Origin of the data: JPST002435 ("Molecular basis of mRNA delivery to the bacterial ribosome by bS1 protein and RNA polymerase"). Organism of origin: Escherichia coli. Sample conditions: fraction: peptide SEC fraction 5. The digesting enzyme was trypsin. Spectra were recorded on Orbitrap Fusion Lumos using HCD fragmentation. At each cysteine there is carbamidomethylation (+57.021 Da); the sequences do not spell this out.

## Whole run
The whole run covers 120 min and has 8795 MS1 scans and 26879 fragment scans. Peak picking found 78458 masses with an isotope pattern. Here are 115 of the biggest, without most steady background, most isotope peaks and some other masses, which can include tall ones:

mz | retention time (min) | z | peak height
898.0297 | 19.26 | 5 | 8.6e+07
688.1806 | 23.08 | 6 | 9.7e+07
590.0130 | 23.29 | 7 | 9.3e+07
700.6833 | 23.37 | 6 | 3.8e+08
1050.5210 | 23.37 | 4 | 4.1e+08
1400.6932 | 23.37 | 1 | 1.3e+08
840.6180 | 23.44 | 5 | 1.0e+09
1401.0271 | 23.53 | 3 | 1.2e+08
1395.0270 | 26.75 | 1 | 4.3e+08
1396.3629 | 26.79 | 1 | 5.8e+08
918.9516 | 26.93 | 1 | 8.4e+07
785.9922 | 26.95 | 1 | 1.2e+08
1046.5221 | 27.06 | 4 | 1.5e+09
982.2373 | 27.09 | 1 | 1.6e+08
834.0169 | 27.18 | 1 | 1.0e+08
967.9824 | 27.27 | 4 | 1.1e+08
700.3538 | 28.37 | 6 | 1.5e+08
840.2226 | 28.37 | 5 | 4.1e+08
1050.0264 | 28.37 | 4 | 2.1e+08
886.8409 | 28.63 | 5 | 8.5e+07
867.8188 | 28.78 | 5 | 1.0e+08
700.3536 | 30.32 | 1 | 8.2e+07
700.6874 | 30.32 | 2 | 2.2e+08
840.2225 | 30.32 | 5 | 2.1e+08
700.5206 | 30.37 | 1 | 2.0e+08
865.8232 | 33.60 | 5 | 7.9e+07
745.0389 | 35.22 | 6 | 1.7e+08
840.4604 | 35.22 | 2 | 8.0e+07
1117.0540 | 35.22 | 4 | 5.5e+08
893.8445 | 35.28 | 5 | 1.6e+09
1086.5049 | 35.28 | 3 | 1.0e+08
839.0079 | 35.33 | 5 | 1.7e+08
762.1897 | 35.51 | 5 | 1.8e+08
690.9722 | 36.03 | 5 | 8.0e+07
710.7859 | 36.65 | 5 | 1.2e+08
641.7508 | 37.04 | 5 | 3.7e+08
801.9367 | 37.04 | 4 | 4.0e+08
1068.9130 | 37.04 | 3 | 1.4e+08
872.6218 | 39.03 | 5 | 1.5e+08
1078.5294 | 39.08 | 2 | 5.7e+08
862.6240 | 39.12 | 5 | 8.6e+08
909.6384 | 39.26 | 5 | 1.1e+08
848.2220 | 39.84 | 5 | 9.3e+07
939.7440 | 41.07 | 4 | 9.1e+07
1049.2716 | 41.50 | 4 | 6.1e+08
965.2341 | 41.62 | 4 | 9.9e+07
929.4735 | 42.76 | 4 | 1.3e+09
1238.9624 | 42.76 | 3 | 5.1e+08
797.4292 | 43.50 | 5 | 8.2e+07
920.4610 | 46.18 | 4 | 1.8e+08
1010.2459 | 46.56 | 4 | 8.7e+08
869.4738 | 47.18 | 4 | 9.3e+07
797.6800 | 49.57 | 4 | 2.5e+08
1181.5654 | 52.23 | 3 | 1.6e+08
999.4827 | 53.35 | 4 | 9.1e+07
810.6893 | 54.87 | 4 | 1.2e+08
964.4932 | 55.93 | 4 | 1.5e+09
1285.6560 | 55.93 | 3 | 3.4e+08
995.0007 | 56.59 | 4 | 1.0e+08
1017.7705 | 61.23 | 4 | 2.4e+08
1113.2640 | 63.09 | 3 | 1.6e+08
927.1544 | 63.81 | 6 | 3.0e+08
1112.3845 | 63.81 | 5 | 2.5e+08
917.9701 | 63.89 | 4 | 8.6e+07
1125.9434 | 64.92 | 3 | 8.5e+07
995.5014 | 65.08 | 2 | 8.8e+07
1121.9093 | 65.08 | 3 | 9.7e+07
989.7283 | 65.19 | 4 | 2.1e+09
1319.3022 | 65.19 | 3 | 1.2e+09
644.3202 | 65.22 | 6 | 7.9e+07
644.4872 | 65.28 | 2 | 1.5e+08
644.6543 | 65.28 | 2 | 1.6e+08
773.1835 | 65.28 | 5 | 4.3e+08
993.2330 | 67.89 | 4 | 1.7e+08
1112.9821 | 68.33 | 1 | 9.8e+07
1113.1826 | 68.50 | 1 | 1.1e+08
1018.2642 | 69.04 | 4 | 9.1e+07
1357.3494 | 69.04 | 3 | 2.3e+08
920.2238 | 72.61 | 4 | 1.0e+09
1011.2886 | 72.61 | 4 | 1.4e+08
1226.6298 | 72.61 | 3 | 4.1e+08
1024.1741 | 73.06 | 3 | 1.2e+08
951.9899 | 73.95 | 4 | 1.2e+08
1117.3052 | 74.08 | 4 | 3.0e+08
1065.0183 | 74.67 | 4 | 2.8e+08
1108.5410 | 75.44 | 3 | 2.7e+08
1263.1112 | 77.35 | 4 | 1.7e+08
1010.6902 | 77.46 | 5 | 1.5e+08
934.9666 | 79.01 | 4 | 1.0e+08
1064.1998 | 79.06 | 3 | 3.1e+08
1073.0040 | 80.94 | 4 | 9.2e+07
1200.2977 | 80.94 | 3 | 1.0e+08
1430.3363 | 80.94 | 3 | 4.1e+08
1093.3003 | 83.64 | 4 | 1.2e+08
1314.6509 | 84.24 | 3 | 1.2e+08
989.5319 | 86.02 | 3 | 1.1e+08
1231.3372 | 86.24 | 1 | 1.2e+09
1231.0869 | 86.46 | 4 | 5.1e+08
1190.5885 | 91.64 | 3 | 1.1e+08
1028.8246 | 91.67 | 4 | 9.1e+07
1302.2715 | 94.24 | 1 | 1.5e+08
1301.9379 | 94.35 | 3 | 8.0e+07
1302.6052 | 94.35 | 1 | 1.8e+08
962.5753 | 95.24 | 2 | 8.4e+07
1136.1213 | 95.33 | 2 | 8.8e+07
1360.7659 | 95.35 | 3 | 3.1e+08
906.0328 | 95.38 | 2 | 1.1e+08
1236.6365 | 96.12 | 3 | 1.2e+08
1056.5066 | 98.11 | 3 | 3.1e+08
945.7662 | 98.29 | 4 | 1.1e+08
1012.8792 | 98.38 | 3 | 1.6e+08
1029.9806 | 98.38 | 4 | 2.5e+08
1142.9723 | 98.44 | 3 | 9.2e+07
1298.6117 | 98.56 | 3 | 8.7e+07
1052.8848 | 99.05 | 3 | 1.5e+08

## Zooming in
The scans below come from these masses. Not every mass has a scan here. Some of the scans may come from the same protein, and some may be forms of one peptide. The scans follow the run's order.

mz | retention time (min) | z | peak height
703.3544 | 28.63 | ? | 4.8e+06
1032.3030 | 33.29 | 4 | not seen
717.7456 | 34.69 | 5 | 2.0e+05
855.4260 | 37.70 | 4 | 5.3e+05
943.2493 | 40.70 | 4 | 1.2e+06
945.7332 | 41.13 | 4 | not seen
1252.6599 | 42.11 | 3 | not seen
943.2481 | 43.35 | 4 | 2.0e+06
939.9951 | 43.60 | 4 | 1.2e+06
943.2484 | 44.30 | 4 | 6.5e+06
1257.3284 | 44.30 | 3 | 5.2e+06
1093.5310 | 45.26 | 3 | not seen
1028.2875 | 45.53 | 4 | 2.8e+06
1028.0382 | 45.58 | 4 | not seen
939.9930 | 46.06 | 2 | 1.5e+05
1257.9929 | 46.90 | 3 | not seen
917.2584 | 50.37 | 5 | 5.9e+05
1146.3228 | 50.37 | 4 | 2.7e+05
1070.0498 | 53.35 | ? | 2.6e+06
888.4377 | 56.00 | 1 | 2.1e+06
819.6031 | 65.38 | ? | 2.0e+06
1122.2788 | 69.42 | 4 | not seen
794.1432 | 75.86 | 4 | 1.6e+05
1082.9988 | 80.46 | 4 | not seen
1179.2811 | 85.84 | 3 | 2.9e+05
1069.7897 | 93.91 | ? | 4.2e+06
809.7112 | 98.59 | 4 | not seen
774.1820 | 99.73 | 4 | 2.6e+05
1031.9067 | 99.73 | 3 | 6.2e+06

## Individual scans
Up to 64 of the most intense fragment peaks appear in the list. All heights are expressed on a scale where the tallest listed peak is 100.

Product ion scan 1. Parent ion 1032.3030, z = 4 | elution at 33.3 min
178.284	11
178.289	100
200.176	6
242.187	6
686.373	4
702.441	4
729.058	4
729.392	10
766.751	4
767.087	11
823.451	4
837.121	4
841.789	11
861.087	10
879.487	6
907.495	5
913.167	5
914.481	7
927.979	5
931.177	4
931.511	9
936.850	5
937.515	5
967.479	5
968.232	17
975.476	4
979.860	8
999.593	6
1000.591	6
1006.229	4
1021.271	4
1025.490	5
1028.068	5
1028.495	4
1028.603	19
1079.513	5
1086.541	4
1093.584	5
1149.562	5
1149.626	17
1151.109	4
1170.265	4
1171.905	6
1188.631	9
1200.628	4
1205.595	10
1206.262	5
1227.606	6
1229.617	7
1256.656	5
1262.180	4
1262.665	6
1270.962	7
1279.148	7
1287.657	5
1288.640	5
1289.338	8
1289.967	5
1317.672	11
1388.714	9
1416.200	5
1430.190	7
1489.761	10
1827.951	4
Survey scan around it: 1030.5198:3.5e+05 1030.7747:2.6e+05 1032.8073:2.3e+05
Leading candidate: AAVKGNVINLSLGFSHPVDHQLPAGITAECPTQTEIVLK isolated at M+1, probability 0.80
Peak identities: y6 at 702.441, y9 at 1028.603, y10 at 1188.631, y11 at 1317.672, y12 at 1388.714, y13 at 1489.761, y17 at 1827.951, y17++ at 914.481, b20+++ at 686.373, b21+++ at 729.058, b22++ at 1149.626, b22+++ at 766.751, b25++ at 1262.180, b25+++ at 841.789, b26+++ at 879.487, b27+++ at 913.167, b28+++ at 936.850, b29+++ at 979.860, b37+++ at 1289.338, y2-H2O at 242.187, b21+++ isotope at 729.392, b22+++ isotope at 767.087

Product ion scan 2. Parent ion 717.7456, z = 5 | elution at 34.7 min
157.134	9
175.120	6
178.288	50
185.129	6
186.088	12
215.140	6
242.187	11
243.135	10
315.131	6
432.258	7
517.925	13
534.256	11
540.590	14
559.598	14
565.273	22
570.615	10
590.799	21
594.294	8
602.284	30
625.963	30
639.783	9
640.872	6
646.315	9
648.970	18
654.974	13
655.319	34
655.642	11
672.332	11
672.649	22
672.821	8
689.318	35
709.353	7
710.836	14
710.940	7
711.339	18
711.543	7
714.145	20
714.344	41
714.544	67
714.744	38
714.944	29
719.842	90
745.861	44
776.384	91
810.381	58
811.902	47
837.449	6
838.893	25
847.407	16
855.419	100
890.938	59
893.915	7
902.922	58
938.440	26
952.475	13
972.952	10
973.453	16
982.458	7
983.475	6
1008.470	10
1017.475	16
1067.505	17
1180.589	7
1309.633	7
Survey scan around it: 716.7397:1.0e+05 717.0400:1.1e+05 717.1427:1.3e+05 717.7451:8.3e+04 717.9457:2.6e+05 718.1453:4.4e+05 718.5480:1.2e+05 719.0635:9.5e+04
Leading candidate: DKHMTADAAAHEVIEGQASALEELDDEYLKER, probability 0.99
Peak identities: y1 at 175.120, y3 at 432.258, y6 at 837.449, y7 at 952.475, y8 at 1067.505, y8++ at 534.256, y9 at 1180.589, y9++ at 590.799, y10 at 1309.633, y10++ at 655.319, y11++ at 719.842, y12++ at 776.384, y12+++ at 517.925, y13++ at 811.902, y14++ at 855.419, y14+++ at 570.615, y15++ at 890.938, y15+++ at 594.294, y17++ at 983.475, b12++ at 639.783, b13++ at 689.318, b14++ at 745.861, b15++ at 810.381, b15+++ at 540.590, b16++ at 838.893, b16+++ at 559.598, b17++ at 902.922, b17+++ at 602.284, b18++ at 938.440, b18+++ at 625.963, b19+++ at 654.974, b20++ at 1017.475, y10-H2O++ at 646.315, y11-H2O++ at 710.836, b17-H2O++ at 893.915, b19-H2O++ at 972.952, b20-H2O++ at 1008.470, parent-H2O^5 at 714.145, parent-NH3^5 at 714.344, int(AL-CO) at 157.134, int(AL) at 185.129, int(GQ) at 186.088, int(IE-CO) at 215.140, int(LK) at 242.187, int(IE) at 243.135, int(EGQ) at 315.131, y11-H2O++ isotope at 711.339, parent-NH3^5 isotope at 714.544, parent-NH3^5 2nd isotope at 714.744, parent-NH3^5 3rd isotope at 714.944, b19-H2O++ isotope at 973.453

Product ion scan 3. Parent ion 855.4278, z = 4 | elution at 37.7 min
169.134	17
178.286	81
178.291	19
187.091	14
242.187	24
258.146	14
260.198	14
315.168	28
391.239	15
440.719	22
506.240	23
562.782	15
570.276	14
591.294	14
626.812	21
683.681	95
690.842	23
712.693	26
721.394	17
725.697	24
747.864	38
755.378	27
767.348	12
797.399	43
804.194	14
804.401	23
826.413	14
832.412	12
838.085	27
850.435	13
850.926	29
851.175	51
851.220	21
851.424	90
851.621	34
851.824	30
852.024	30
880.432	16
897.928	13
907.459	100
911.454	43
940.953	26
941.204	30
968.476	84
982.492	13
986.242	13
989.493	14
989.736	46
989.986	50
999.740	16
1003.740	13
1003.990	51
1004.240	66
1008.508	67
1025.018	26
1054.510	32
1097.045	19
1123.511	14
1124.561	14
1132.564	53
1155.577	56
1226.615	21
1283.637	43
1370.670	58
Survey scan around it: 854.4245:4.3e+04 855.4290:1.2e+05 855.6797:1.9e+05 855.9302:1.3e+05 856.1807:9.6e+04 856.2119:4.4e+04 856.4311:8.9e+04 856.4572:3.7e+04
Leading candidate: REAEGSHIMLGAQNVDLNLSGAFTGETSAAMLK, probability 0.99
Peak identities: y2 at 260.198, y3 at 391.239, y7 at 721.394, y8 at 850.435, y9 at 907.459, y10 at 1008.508, y11 at 1155.577, y12 at 1226.615, y13 at 1283.637, y14 at 1370.670, b7 at 767.348, b8 at 880.432, b8++ at 440.719, b9++ at 506.240, b10 at 1124.561, b10++ at 562.782, b11++ at 591.294, b12++ at 626.812, b13++ at 690.842, b14++ at 747.864, b15++ at 797.399, b16+++ at 570.276, b17++ at 911.454, b18++ at 968.476, b19++ at 1025.018, b19+++ at 683.681, b20+++ at 712.693, b21++ at 1097.045, b22++ at 1132.564, b22+++ at 755.378, b23+++ at 804.401, b24+++ at 838.085, y2-H2O at 242.187, parent-H2O++++ at 850.926, parent-NH3++++ at 851.175, int(LSG) at 258.146, int(NLS) at 315.168, parent-NH3++++ isotope at 851.424

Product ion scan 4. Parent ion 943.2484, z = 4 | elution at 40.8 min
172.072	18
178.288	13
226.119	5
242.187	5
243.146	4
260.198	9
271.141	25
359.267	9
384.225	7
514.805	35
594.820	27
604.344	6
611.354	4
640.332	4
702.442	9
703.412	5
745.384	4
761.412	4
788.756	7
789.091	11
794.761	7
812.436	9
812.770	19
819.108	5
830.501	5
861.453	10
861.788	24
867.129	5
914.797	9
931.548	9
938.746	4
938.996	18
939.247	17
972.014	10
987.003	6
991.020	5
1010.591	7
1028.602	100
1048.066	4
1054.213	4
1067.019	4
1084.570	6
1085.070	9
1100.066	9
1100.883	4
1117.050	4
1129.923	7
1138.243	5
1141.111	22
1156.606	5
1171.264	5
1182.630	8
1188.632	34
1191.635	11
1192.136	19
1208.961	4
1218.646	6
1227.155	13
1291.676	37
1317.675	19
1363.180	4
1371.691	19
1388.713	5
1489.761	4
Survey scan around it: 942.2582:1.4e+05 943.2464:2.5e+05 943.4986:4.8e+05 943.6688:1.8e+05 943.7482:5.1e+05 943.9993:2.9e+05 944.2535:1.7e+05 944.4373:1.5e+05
Leading candidate: unknown

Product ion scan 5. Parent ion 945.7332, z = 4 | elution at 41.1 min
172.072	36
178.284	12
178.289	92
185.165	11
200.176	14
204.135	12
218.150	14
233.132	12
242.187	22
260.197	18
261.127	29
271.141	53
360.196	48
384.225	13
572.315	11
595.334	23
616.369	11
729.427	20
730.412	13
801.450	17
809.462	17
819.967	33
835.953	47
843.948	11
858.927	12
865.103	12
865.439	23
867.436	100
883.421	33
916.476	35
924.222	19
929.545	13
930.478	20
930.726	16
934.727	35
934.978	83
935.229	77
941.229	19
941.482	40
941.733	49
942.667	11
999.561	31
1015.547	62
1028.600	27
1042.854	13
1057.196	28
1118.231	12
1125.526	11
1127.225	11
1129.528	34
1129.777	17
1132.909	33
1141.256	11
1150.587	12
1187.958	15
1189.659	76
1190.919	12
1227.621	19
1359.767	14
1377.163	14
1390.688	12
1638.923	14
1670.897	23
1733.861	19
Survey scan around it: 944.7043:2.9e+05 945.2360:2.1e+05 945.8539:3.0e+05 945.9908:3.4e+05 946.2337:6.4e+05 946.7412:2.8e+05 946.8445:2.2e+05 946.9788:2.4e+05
Leading candidate: GNVINLSLGFSHPVDHQLPAGITAECPTQTEIVLK + an aluminium ion in place of three protons (+23.958 Da) (site open), probability 0.40
Peak identities: y2 at 260.197, y9 at 1028.600, y29+++ at 1057.196, y31+++ at 1132.909, b2 at 172.072, b3 at 271.141, b4 at 384.225, y2-H2O at 242.187, parent-H2O++++ at 941.229, parent-NH3++++ at 941.482, parent-NH3++++ isotope at 941.733

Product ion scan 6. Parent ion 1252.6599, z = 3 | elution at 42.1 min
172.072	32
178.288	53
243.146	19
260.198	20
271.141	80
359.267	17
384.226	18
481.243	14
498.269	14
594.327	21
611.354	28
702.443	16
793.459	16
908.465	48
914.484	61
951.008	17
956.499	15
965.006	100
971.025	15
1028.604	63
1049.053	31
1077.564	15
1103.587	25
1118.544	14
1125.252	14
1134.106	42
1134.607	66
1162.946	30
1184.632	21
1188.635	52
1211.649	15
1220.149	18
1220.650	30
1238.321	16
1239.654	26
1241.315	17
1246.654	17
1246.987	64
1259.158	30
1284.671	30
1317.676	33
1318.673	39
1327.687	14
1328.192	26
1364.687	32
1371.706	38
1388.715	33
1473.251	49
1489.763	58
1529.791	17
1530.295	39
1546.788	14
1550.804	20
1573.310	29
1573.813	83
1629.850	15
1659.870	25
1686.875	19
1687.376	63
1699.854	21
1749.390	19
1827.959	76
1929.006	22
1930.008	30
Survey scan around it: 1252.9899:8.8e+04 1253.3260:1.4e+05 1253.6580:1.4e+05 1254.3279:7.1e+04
Leading candidate: GNVINLSLGFSHPVDHQLPAGITAECPTQTEIVLK, probability 0.99
Peak identities: y2 at 260.198, y3 at 359.267, y6 at 702.443, y9 at 1028.604, y10 at 1188.635, y11 at 1317.676, y12 at 1388.715, y13 at 1489.763, y15 at 1659.870, y17 at 1827.959, y17++ at 914.484, y18++ at 971.025, y20++ at 1103.587, y23++ at 1259.158, y24++ at 1327.687, y27++ at 1473.251, y28++ at 1529.791, y29++ at 1573.310, y30++ at 1629.850, y31++ at 1686.875, b2 at 172.072, b3 at 271.141, b4 at 384.226, b5 at 498.269, b6 at 611.354, b12 at 1239.654, b15 at 1550.804, b17++ at 908.465, b18 at 1929.006, b18++ at 965.006, b20++ at 1049.053, b21++ at 1077.564, b22++ at 1134.106, b23++ at 1184.632, b24++ at 1220.149, b25++ at 1284.671, b26++ at 1364.687, b5-NH3 at 481.243, b6-NH3 at 594.327, b8-H2O at 793.459, b18-NH3++ at 956.499, a3 at 243.146, parent-H2O+++ at 1246.654, parent-NH3+++ at 1246.987, b22++ isotope at 1134.607, b24++ isotope at 1220.650, y11 isotope at 1318.673, y24++ isotope at 1328.192, y28++ isotope at 1530.295, y29++ isotope at 1573.813, y31++ isotope at 1687.376, b18 isotope at 1930.008

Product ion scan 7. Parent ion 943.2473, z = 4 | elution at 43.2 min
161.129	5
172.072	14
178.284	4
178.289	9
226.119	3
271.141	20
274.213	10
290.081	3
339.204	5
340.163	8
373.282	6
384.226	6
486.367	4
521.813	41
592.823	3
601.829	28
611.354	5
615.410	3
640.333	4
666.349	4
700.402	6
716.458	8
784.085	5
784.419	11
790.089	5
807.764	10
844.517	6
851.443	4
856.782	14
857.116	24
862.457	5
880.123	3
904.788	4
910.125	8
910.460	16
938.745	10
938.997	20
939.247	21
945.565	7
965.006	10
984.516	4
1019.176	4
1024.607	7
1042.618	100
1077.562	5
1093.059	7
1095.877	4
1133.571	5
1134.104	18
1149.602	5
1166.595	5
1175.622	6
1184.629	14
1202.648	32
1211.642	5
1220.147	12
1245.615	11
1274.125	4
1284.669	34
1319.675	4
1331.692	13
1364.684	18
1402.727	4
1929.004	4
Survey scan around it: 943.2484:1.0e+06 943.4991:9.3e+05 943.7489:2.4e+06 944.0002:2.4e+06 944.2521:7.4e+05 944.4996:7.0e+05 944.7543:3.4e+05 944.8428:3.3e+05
Leading candidate: none found

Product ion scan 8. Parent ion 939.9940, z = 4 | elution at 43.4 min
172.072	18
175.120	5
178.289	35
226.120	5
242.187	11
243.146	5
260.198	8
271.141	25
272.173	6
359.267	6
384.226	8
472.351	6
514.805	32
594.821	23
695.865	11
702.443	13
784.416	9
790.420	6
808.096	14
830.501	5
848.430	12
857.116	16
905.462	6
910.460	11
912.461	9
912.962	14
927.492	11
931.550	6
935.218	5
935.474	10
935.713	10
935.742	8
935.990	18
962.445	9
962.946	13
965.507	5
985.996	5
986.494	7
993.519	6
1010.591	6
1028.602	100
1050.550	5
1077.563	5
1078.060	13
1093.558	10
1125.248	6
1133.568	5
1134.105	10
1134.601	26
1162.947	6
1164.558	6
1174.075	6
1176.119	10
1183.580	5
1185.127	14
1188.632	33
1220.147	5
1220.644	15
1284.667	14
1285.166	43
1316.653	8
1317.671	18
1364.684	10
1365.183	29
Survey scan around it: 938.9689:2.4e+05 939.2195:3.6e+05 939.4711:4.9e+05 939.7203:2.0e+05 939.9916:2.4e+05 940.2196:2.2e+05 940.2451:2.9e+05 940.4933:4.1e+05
Leading candidate: GNVINLSLGFSHPVDHQLPAGITAECPTQTEIVLK isolated at M+1, probability 0.45; alternatively GNVIN(deam)LSLGFSHPVDHQLPAGITAECPTQTEIVLK, probability 0.30; alternatively GNVINLSLGFSHPVDHQ(deam)LPAGITAECPTQTEIVLK, probability 0.15
Peak identities (best match): y2 at 260.198, y3 at 359.267, y4 at 472.351, y6 at 702.443, y7 at 830.501, y8 at 931.550, y9 at 1028.602, y9++ at 514.805, y10 at 1188.632, y10++ at 594.821, y11 at 1317.671, b2 at 172.072, b3 at 271.141, b4 at 384.226, b21++ at 1077.563, b22++ at 1134.105, b24++ at 1220.147, b25++ at 1284.667, b26++ at 1364.684, y2-H2O at 242.187, y9-H2O at 1010.591, b23-NH3++ at 1176.119, a3 at 243.146, int(PAG) at 226.120, b21++ isotope at 1078.060, b22++ isotope at 1134.601, b24++ isotope at 1220.644, b25++ isotope at 1285.166, b26++ isotope at 1365.183

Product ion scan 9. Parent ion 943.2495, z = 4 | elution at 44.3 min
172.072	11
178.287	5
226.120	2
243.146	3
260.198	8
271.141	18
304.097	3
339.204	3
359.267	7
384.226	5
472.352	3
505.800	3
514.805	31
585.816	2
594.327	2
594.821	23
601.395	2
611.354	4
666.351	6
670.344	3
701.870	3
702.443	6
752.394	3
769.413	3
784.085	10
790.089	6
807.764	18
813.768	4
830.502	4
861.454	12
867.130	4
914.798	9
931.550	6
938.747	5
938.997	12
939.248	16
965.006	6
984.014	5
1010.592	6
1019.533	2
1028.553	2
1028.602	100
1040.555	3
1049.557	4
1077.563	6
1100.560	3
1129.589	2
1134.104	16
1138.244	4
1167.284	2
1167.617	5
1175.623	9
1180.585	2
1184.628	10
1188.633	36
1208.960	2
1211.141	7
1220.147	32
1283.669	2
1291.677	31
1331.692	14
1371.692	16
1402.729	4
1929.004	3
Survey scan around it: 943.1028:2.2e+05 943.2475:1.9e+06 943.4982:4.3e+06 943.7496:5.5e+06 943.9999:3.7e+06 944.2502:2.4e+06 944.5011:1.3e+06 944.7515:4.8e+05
Relative to scan 6, this peptide measures about 14.01 Da heavier. Recurring here: scan 6's b22++, b23++, b24++, y2, y3, y6, y9 and y10. Moved by the same mass, divided by the ion's charge: that scan's b25++ to 1291.677, b26++ to 1371.692, y11 to 1331.692, y12 to 1402.729.
Leading candidate: GNVINLSLGFSHPVDHQLPAGITAE(me)CPTQTEIVLK, probability 0.90
Peak identities: y2 at 260.198, y3 at 359.267, y4 at 472.352, y5 at 601.395, y6 at 702.443, y7 at 830.502, y8 at 931.550, y9 at 1028.602, y9++ at 514.805, y10 at 1188.633, y10++ at 594.821, y11 at 1331.692, y11++ at 666.351, y12 at 1402.729, y12++ at 701.870, y13++ at 752.394, y31+++ at 1129.589, y32+++ at 1167.284, b2 at 172.072, b3 at 271.141, b4 at 384.226, b6 at 611.354, b18 at 1929.004, b18++ at 965.006, b21++ at 1077.563, b22++ at 1134.104, b23++ at 1184.628, b23+++ at 790.089, b24++ at 1220.147, b24+++ at 813.768, b25++ at 1291.677, b25+++ at 861.454, b26++ at 1371.692, b26+++ at 914.798, y9-H2O at 1010.592, y9-H2O++ at 505.800, y10-H2O++ at 585.816, b6-NH3 at 594.327, b23-H2O++ at 1175.623, b24-H2O++ at 1211.141, a3 at 243.146, parent-H2O++++ at 938.747, parent-NH3++++ at 938.997, int(PAG) at 226.120, int(E(me)C) at 304.097, int(QLP) at 339.204, int(PTQTEI) at 670.344, parent-NH3++++ isotope at 939.248, y32+++ isotope at 1167.617

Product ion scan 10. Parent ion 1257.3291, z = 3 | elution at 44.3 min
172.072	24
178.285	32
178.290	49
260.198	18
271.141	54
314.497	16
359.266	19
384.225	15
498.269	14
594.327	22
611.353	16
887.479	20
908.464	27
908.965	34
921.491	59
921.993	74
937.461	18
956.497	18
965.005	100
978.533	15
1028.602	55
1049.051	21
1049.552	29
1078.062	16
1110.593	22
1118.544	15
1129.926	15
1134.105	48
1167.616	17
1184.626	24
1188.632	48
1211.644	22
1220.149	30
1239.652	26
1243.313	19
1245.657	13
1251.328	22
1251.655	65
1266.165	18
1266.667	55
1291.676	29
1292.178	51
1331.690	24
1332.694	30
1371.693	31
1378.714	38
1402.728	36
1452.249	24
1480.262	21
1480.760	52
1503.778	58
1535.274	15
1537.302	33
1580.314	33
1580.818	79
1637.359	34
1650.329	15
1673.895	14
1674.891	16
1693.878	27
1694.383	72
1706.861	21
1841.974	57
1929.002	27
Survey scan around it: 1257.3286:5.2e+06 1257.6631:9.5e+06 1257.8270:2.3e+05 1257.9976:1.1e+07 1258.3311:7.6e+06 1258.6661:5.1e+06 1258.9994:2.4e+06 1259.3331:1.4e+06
The same neutral mass as scan 9, at another charge and at about the same time. The peaks in common include scan 9's b25++, b26++, y2, y3, y9, y10, y11 and y12.
Leading candidate: GNVINLSLGFSHPVDHQLPAGITAE(me)CPTQTEIVLK, probability 0.90
Peak identities: y2 at 260.198, y3 at 359.266, y9 at 1028.602, y10 at 1188.632, y11 at 1331.690, y12 at 1402.728, y13 at 1503.778, y15 at 1673.895, y17 at 1841.974, y17++ at 921.491, y20++ at 1110.593, y23++ at 1266.165, y27++ at 1480.262, y29++ at 1580.314, y31++ at 1693.878, b2 at 172.072, b3 at 271.141, b4 at 384.225, b5 at 498.269, b6 at 611.353, b12 at 1239.652, b17++ at 908.464, b18 at 1929.002, b18++ at 965.005, b20++ at 1049.051, b22++ at 1134.105, b23++ at 1184.626, b24++ at 1220.149, b25++ at 1291.676, b26++ at 1371.693, b6-NH3 at 594.327, b18-NH3++ at 956.497, b24-NH3++ at 1211.644, parent-H2O+++ at 1251.328, parent-NH3+++ at 1251.655, b17++ isotope at 908.965, y17++ isotope at 921.993, b20++ isotope at 1049.552, b25++ isotope at 1292.178, y11 isotope at 1332.694, y27++ isotope at 1480.760, y29++ isotope at 1580.818, y15 isotope at 1674.891, y31++ isotope at 1694.383

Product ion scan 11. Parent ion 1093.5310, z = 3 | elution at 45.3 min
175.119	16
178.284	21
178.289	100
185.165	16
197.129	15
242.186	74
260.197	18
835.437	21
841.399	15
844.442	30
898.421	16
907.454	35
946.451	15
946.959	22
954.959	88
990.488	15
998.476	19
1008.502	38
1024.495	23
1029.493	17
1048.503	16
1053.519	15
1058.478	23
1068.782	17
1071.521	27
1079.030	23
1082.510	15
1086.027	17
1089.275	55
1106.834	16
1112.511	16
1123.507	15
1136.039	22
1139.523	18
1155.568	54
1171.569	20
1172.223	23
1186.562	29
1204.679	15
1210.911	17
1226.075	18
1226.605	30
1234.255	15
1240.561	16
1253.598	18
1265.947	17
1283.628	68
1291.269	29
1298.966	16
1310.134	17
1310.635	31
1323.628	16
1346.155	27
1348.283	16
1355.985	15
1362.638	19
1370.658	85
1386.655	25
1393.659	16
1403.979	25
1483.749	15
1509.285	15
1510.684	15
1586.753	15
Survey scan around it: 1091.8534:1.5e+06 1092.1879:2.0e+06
Against scan 3, this peptide measures about 140.11 Da lighter. Shared peaks include that scan's y2, y9, y10, y11, y12, y13 and y14. Moved by the same mass, divided by the ion's charge: that scan's b17++ to 841.399 (b16++ here), b18++ to 898.421 (b17++ here), b19++ to 954.959 (b18++ here).
Leading candidate: EAEGSHIM(ox)LGAQNVDLNLSGAFTGETSAAMLK, probability 0.90
Peak identities: y2 at 260.197, y9 at 907.454, y10 at 1008.502, y11 at 1155.568, y12 at 1226.605, y13 at 1283.628, y14 at 1370.658, y15 at 1483.749, b11 at 1112.511, b12 at 1240.561, b16++ at 841.399, b17++ at 898.421, b18++ at 954.959, b19++ at 998.476, b22++ at 1136.039, b23++ at 1186.562, y2-H2O at 242.186, y10-H2O at 990.488, b11-CH4SO at 1048.503, b18-NH3++ at 946.451, b18-NH3++ isotope at 946.959

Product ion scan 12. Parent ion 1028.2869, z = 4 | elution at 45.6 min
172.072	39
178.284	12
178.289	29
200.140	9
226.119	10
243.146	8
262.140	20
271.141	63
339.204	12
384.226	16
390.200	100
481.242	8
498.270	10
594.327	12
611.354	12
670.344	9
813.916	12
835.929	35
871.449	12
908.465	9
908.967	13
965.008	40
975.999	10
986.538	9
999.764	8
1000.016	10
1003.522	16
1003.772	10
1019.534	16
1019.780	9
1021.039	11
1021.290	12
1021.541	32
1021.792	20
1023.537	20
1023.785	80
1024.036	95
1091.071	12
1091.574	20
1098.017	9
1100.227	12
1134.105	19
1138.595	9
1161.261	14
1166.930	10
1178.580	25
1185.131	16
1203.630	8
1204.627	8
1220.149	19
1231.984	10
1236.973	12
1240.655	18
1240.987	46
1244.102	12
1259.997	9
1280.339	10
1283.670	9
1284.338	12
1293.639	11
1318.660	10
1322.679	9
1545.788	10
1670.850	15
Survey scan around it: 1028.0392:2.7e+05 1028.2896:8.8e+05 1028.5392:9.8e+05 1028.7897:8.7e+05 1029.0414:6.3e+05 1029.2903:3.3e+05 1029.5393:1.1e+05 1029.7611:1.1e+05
Leading candidate: GNVINLSLGFSHPVDHQLPAGITAECPTQ(-nh3)TEIVLKGADK, probability 0.35
Peak identities: y2 at 262.140, y4 at 390.200, y21++ at 1091.574, y28+++ at 1003.522, b2 at 172.072, b3 at 271.141, b4 at 384.226, b5 at 498.270, b6 at 611.354, b17++ at 908.465, b18++ at 965.008, b22++ at 1134.105, b24++ at 1220.149, b35+++ at 1240.987, b36+++ at 1259.997, b37+++ at 1283.670, y23-NH3++ at 1203.630, b5-NH3 at 481.242, b6-NH3 at 594.327, b16-NH3 at 1670.850, b16-NH3++ at 835.929, a3 at 243.146, parent-H2O++++ at 1023.785, parent-NH3++++ at 1024.036, int(PAG) at 226.119, int(QLP) at 339.204, b17++ isotope at 908.967

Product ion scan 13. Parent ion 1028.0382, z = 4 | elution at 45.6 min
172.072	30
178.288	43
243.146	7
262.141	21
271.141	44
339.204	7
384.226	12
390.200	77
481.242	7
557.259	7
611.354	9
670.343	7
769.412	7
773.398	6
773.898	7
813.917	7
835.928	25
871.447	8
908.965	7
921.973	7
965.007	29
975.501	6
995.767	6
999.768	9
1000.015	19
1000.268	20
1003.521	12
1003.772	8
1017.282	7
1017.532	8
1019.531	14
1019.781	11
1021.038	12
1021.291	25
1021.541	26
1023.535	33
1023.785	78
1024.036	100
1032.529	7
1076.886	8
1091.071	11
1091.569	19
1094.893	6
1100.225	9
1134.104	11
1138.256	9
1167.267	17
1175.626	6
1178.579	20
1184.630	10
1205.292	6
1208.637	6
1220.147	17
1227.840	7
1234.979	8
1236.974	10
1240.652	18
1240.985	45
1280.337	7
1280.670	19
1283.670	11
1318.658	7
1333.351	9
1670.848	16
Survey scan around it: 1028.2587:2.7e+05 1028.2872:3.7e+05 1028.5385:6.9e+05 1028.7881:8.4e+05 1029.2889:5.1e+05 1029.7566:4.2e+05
Leading candidate: GNVINLSLGFSHPVDHQLPAGITAECPT(-h2o)QTEIVLKGADK, probability 0.10; alternatively GNVINLSLGFSHPVDHQLPAGITAECPTQT(-h2o)EIVLKGADK, probability 0.10; alternatively GNVINLSLGFSHPVDHQLPAGITAE(-h2o)CPTQTEIVLKGADK, probability 0.05; alternatively GNVINLSLGFSHPVDHQLPAGITAECPTQTE(-h2o)IVLKGADK, probability 0.05
Peak identities (best match): y2 at 262.141, y4 at 390.200, y15 at 1670.848, y15++ at 835.928, y16++ at 871.447, y17++ at 921.973, y21++ at 1091.071, y31+++ at 1100.225, y36+++ at 1280.337, b2 at 172.072, b3 at 271.141, b4 at 384.226, b6 at 611.354, b18++ at 965.007, b22++ at 1134.104, b23++ at 1184.630, b24++ at 1220.147, b35+++ at 1240.652, b5-NH3 at 481.242, b23-H2O++ at 1175.626, a3 at 243.146, parent-H2O++++ at 1023.535, parent-NH3++++ at 1023.785, int(QLP) at 339.204, parent-NH3++++ isotope at 1024.036, y21++ isotope at 1091.569, b35+++ isotope at 1240.985, y36+++ isotope at 1280.670

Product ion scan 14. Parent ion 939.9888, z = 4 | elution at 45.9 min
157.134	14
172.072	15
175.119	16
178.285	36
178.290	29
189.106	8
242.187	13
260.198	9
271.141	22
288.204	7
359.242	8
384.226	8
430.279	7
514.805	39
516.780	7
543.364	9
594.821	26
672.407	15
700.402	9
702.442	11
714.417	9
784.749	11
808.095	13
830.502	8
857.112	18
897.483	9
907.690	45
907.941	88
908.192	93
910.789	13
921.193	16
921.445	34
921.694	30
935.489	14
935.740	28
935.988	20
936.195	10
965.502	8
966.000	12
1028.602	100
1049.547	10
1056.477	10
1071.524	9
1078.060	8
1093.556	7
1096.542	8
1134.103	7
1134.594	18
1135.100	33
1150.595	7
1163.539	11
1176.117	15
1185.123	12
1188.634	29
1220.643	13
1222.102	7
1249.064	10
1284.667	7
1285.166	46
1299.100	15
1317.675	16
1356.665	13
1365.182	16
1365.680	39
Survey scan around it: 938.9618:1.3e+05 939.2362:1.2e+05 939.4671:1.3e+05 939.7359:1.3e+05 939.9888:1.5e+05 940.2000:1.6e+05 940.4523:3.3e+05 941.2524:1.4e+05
Compared with scan 6, the neutral mass is about 0.97 Da heavier. The peaks in common include scan 6's b2, b3, b4, y2, y6, y9, y10 and y11. Shifted by that mass, divided by the ion's charge: scan 6's b18++ to 965.502, b20++ to 1049.547, b21++ to 1078.060, b22++ to 1134.594, b23++ to 1185.123.
Leading candidate: GNVIN(deam)LSLGFSHPVDHQLPAGITAECPTQTEIVLK, probability 0.50; alternatively GNVINLSLGFSHPVDHQ(deam)LPAGITAECPTQTEIVLK, probability 0.25
Peak identities (best match): y2 at 260.198, y6 at 702.442, y7 at 830.502, y9 at 1028.602, y9++ at 514.805, y10 at 1188.634, y10++ at 594.821, y11 at 1317.675, b2 at 172.072, b3 at 271.141, b4 at 384.226, b18++ at 965.502, b20++ at 1049.547, b21++ at 1078.060, b22++ at 1134.594, b23++ at 1185.123, b24++ at 1220.643, b25++ at 1285.166, b25+++ at 857.112, b26++ at 1365.182, y2-H2O at 242.187, b23-H2O++ at 1176.117, b26-NH3++ at 1356.665, parent-H2O++++ at 935.489, parent-NH3++++ at 935.740, parent-NH3++++ isotope at 935.988, b18++ isotope at 966.000, b22++ isotope at 1135.100, b26++ isotope at 1365.680

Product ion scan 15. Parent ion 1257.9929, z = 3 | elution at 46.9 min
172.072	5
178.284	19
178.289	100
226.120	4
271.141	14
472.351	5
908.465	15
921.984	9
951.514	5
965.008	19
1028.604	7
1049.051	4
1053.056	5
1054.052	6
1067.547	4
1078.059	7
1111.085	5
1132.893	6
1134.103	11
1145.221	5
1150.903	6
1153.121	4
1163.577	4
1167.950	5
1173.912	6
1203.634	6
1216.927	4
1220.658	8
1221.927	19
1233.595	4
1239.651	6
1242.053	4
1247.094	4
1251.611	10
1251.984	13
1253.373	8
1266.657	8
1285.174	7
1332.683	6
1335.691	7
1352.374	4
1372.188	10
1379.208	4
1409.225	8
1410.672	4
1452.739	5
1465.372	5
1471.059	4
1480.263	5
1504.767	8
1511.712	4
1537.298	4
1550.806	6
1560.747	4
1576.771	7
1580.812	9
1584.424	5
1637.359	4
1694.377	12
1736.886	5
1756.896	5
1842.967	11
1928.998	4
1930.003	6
Leading candidate: no peptide assigned

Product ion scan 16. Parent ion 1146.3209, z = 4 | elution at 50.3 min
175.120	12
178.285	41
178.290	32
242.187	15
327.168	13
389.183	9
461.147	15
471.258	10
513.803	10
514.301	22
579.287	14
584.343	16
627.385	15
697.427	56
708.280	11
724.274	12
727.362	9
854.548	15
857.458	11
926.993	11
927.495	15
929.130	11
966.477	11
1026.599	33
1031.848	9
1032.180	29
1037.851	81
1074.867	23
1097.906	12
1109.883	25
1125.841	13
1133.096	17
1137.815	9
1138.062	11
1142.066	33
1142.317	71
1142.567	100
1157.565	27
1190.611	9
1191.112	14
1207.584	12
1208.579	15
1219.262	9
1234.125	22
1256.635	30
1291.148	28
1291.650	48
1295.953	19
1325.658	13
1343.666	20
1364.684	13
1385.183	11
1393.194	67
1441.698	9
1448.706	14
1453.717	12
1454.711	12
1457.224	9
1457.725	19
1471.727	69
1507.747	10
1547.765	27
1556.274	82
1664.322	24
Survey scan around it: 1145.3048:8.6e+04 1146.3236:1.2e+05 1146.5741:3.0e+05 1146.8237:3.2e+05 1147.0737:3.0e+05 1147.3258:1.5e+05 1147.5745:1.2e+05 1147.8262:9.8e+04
Leading candidate: KNLDLICANDVSQPTQGFNSDNNALHLFWQDGDKVLPLER, probability 0.99
Peak identities: y1 at 175.120, y4 at 514.301, y5 at 627.385, y7 at 854.548, y9 at 1026.599, y9++ at 513.803, y15++ at 926.993, y19++ at 1133.096, y20++ at 1190.611, y21++ at 1234.125, y22++ at 1291.148, y23++ at 1364.684, y24++ at 1393.194, y24+++ at 929.130, y25++ at 1457.224, y26++ at 1507.747, y27++ at 1556.274, y27+++ at 1037.851, y30+++ at 1142.567, y34+++ at 1295.953, b4 at 471.258, b5 at 584.343, b6 at 697.427, b7 at 857.458, b10 at 1157.565, b10++ at 579.287, b11 at 1256.635, b12 at 1343.666, b13 at 1471.727, y25-NH3++ at 1448.706, y27-NH3++ at 1547.765, b12-H2O at 1325.658, b13-H2O at 1453.717, b13-NH3 at 1454.711, b13-H2O++ at 727.362, parent-NH3++++ at 1142.066, int(QPT) at 327.168, int(CAND) at 461.147, y15++ isotope at 927.495, parent-NH3++++ isotope at 1142.317, y20++ isotope at 1191.112, y22++ isotope at 1291.650, y25++ isotope at 1457.725

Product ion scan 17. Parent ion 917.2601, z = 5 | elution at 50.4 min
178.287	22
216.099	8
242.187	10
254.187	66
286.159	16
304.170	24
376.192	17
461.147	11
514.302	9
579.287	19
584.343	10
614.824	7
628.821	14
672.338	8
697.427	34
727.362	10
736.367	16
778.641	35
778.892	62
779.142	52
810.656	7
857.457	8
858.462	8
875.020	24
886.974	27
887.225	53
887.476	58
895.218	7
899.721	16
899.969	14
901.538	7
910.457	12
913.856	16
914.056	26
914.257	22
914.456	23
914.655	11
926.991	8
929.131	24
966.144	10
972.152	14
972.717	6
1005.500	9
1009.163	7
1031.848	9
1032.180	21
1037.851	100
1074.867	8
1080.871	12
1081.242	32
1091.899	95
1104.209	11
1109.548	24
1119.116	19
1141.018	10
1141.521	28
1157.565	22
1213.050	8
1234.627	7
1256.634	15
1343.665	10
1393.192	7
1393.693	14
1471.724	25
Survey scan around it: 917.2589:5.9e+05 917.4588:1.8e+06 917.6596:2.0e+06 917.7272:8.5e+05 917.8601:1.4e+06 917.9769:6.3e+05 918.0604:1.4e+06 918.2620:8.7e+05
Same neutral mass as scan 16, in a different charge state and at about the same time. Recurring here: scan 16's b11, b12, b13, y4, y15++, y24++, y24+++ and y27+++.
Leading candidate: KNLDLICANDVSQPTQGFNSDNNALHLFWQDGDKVLPLER, probability 0.90
Peak identities: y4 at 514.302, y14++ at 858.462, y15++ at 926.991, y24++ at 1393.192, y24+++ at 929.131, y26+++ at 1005.500, y27+++ at 1037.851, y29+++ at 1109.548, b5 at 584.343, b6 at 697.427, b7 at 857.457, b10 at 1157.565, b10++ at 579.287, b11 at 1256.634, b11++ at 628.821, b12 at 1343.665, b12++ at 672.338, b13 at 1471.724, b13++ at 736.367, b13-H2O++ at 727.362, parent-NH3^5 at 913.856, int(CAND) at 461.147, parent-NH3^5 isotope at 914.056, parent-NH3^5 2nd isotope at 914.257, parent-NH3^5 3rd isotope at 914.456, y24++ isotope at 1393.693

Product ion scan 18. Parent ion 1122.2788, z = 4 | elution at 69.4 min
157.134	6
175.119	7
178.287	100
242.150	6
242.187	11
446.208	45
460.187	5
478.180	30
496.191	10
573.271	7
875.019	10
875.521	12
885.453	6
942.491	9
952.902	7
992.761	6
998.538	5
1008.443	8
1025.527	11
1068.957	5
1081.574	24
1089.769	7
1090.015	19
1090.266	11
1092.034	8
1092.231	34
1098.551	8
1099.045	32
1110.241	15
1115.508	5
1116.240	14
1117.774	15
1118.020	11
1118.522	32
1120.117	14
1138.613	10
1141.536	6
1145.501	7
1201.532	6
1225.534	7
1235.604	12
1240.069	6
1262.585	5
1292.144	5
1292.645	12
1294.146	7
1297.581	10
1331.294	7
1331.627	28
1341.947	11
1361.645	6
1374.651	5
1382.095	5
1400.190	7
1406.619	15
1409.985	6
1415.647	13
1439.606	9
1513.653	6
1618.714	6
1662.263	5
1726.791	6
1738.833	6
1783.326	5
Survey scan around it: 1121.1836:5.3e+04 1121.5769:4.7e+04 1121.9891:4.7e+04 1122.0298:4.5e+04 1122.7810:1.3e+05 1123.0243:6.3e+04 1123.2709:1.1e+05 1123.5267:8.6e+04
Leading candidate: DLWWHDLVEQASDQHQAEEMNAEDPLFILYTSGSTGKPK, probability 0.60
Peak identities: y10 at 1025.527, y11 at 1138.613, b23++ at 1382.095, b24++ at 1439.606, parent-H2O++++ at 1117.774, parent-NH3++++ at 1118.020

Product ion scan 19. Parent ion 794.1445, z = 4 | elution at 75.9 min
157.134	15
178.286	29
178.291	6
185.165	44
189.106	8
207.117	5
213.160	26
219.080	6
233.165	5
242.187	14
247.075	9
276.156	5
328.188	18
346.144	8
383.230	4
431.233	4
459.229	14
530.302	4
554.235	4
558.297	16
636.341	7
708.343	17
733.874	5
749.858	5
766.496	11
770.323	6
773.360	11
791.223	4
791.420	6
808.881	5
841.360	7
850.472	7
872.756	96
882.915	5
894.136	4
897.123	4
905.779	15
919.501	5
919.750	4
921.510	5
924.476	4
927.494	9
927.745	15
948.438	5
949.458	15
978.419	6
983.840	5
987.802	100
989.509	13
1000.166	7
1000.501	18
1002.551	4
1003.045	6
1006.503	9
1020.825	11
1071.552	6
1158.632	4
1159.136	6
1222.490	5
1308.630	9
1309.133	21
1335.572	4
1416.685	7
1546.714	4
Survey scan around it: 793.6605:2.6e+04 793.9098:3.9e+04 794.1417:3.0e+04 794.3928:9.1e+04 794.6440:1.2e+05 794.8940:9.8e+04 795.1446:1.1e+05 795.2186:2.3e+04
Leading candidate: LVDMVPEELRDIFAPLIDEHAYSDEEK, probability 0.99
Peak identities: y2 at 276.156, y6 at 770.323, y7 at 841.360, y8 at 978.419, y9++ at 554.235, y10 at 1222.490, y11 at 1335.572, y13++ at 773.360, y14++ at 808.881, y22++ at 1308.630, y22+++ at 872.756, y23+++ at 905.779, y24+++ at 949.458, y25+++ at 987.802, y26+++ at 1020.825, b2 at 213.160, b3 at 328.188, b4 at 459.229, b5 at 558.297, a2 at 185.165, a4 at 431.233, a5 at 530.302, int(DM-CO) at 219.080, int(DM) at 247.075, int(VDM) at 346.144, y22++ isotope at 1309.133

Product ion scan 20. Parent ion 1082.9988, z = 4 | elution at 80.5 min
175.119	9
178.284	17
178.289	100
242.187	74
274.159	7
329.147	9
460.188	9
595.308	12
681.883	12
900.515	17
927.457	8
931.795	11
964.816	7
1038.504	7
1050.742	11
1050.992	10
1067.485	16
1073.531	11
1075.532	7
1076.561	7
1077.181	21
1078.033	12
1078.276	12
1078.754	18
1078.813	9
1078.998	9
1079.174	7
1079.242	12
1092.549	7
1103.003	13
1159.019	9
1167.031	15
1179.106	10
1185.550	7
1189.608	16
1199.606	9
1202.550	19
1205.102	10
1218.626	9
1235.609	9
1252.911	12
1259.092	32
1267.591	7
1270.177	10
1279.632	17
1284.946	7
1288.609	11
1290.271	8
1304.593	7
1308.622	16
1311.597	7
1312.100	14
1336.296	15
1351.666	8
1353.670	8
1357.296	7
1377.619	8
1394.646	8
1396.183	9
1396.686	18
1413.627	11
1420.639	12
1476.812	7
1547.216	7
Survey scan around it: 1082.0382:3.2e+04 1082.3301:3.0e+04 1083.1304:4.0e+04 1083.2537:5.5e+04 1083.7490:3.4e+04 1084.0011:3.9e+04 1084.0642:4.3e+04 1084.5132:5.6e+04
Leading candidate: no peptide assigned

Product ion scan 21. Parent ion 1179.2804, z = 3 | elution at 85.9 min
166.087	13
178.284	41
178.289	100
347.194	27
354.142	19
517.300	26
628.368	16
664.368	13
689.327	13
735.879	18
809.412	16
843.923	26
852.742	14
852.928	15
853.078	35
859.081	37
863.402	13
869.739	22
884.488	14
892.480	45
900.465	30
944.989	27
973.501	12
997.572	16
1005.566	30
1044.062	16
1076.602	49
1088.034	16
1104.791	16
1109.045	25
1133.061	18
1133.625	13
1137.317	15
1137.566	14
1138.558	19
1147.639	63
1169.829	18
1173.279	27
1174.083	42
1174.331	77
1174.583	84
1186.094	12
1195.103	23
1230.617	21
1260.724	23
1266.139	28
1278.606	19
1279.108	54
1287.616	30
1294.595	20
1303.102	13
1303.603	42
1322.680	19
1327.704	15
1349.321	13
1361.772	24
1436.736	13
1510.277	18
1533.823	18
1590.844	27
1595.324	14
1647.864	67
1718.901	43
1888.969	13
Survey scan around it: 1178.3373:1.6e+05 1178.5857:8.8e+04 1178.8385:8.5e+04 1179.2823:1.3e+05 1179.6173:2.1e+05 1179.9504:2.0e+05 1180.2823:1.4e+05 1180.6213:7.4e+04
Leading candidate: not identified

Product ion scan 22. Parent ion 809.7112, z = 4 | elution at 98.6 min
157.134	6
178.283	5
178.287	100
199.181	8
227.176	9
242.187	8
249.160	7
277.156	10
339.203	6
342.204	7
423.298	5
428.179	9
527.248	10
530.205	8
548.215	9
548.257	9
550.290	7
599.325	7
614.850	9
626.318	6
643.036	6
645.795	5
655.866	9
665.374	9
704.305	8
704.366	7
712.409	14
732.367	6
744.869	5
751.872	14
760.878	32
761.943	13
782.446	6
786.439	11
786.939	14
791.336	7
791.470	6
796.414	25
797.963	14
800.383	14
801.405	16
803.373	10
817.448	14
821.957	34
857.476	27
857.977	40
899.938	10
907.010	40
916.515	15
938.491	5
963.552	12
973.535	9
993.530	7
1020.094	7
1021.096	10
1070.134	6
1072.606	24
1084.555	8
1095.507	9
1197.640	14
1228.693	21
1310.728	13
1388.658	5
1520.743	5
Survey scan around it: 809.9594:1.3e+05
Leading candidate: unknown

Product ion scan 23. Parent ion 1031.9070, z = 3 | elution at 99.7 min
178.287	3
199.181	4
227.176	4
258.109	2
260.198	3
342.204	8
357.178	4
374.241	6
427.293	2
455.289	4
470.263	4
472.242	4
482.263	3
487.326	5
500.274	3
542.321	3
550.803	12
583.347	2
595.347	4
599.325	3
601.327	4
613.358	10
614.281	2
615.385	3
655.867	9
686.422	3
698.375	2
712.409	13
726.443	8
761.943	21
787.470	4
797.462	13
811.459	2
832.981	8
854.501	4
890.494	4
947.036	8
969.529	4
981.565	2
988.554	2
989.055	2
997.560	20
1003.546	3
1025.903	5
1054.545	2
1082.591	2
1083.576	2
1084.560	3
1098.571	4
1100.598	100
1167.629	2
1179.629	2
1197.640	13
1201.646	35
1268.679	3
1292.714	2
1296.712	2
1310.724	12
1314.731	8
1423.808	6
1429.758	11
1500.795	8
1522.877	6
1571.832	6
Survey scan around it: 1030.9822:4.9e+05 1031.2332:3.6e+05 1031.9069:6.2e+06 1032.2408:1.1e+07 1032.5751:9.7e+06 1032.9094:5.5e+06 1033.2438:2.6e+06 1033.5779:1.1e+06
Leading candidate: IIDLSAIQDEVILVAADLTPSETAQLNLK, probability 0.99
Peak identities: y2 at 260.198, y3 at 374.241, y4 at 487.326, y5 at 615.385, y6 at 686.422, y7 at 787.470, y9 at 1003.546, y10 at 1100.598, y10++ at 550.803, y11 at 1201.646, y11++ at 601.327, y12 at 1314.731, y13 at 1429.758, y14 at 1500.795, y15 at 1571.832, b2 at 227.176, b3 at 342.204, b4 at 455.289, b5 at 542.321, b6 at 613.358, b7 at 726.443, b8 at 854.501, b9 at 969.529, b10 at 1098.571, b11 at 1197.640, b12 at 1310.724, b13 at 1423.808, b14 at 1522.877, y10-H2O at 1082.591, y10-NH3 at 1083.576, y12-H2O at 1296.712, b6-H2O at 595.347, b11-H2O at 1179.629, b12-H2O at 1292.714, a2 at 199.181, a4 at 427.293, parent-H2O+++ at 1025.903, int(AAD) at 258.109, int(IQD) at 357.178, int(PSETAQ) at 614.281

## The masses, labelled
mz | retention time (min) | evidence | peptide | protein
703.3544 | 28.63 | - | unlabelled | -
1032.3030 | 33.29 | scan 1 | AAVKGNVINLSLGFSHPVDHQLPAGITAECPTQTEIVLK isolated at M+1 (uncertain) | rplF, if the peptide is right
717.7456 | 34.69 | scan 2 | DKHMTADAAAHEVIEGQASALEELDDEYLKER | ptsI
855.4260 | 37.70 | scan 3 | REAEGSHIMLGAQNVDLNLSGAFTGETSAAMLK | tpiA
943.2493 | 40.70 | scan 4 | unlabelled | -
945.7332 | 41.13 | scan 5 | GNVINLSLGFSHPVDHQLPAGITAECPTQTEIVLK and an aluminium ion in place of three protons (+23.958 Da), position not fixed by the fragments (only a guess) | rplF, if the peptide is right
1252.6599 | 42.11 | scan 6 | GNVINLSLGFSHPVDHQLPAGITAECPTQTEIVLK | rplF
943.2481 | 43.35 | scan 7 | unlabelled | -
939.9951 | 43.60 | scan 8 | GNVINLSLGFSHPVDHQLPAGITAECPTQTEIVLK isolated at M+1 (modification uncertain) | rplF
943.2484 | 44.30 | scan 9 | GNVINLSLGFSHPVDHQLPAGITAE(me)CPTQTEIVLK | rplF
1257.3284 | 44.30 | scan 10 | GNVINLSLGFSHPVDHQLPAGITAE(me)CPTQTEIVLK | rplF
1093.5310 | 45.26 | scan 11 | EAEGSHIM(ox)LGAQNVDLNLSGAFTGETSAAMLK | tpiA
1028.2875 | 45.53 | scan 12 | GNVINLSLGFSHPVDHQLPAGITAECPTQ(-nh3)TEIVLKGADK (only a guess) | rplF, if the peptide is right
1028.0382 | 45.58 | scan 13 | GNVINLSLGFSHPVDHQLPAGITAECPT(-h2o)QTEIVLKGADK (only a guess) | rplF, if the peptide is right
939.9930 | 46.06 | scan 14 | GNVIN(deam)LSLGFSHPVDHQLPAGITAECPTQTEIVLK (uncertain) | rplF, if the peptide is right
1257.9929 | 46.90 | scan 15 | unlabelled | -
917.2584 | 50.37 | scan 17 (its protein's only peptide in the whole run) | KNLDLICANDVSQPTQGFNSDNNALHLFWQDGDKVLPLER | coaBC (rests on one peptide)
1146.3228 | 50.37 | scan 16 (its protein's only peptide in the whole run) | KNLDLICANDVSQPTQGFNSDNNALHLFWQDGDKVLPLER | coaBC (rests on one peptide)
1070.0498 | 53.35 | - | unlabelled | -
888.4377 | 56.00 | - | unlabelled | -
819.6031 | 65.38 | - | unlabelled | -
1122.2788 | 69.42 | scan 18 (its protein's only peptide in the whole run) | DLWWHDLVEQASDQHQAEEMNAEDPLFILYTSGSTGKPK (uncertain) | acs, if the peptide is right (rests on one peptide)
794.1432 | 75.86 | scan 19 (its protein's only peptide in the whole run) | LVDMVPEELRDIFAPLIDEHAYSDEEK | yfbR (rests on one peptide)
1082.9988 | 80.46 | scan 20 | unlabelled | -
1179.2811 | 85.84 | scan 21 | unlabelled | -
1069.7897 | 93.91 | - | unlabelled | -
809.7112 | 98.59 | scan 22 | unlabelled | -
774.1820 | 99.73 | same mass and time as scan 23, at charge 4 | IIDLSAIQDEVILVAADLTPSETAQLNLK | ptsI
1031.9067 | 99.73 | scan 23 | IIDLSAIQDEVILVAADLTPSETAQLNLK | ptsI

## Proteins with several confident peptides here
- Scans 2 and 23: 2 peptides of Phosphoenolpyruvate-protein phosphotransferase (ptsI, P08839). These scans cover residues 95-126 and 146-174 of its 575 residues.
- Scans 3 and 11: 2 peptides of Triosephosphate isomerase (tpiA, P0A860). These scans cover residues 52-84 of its 255 residues.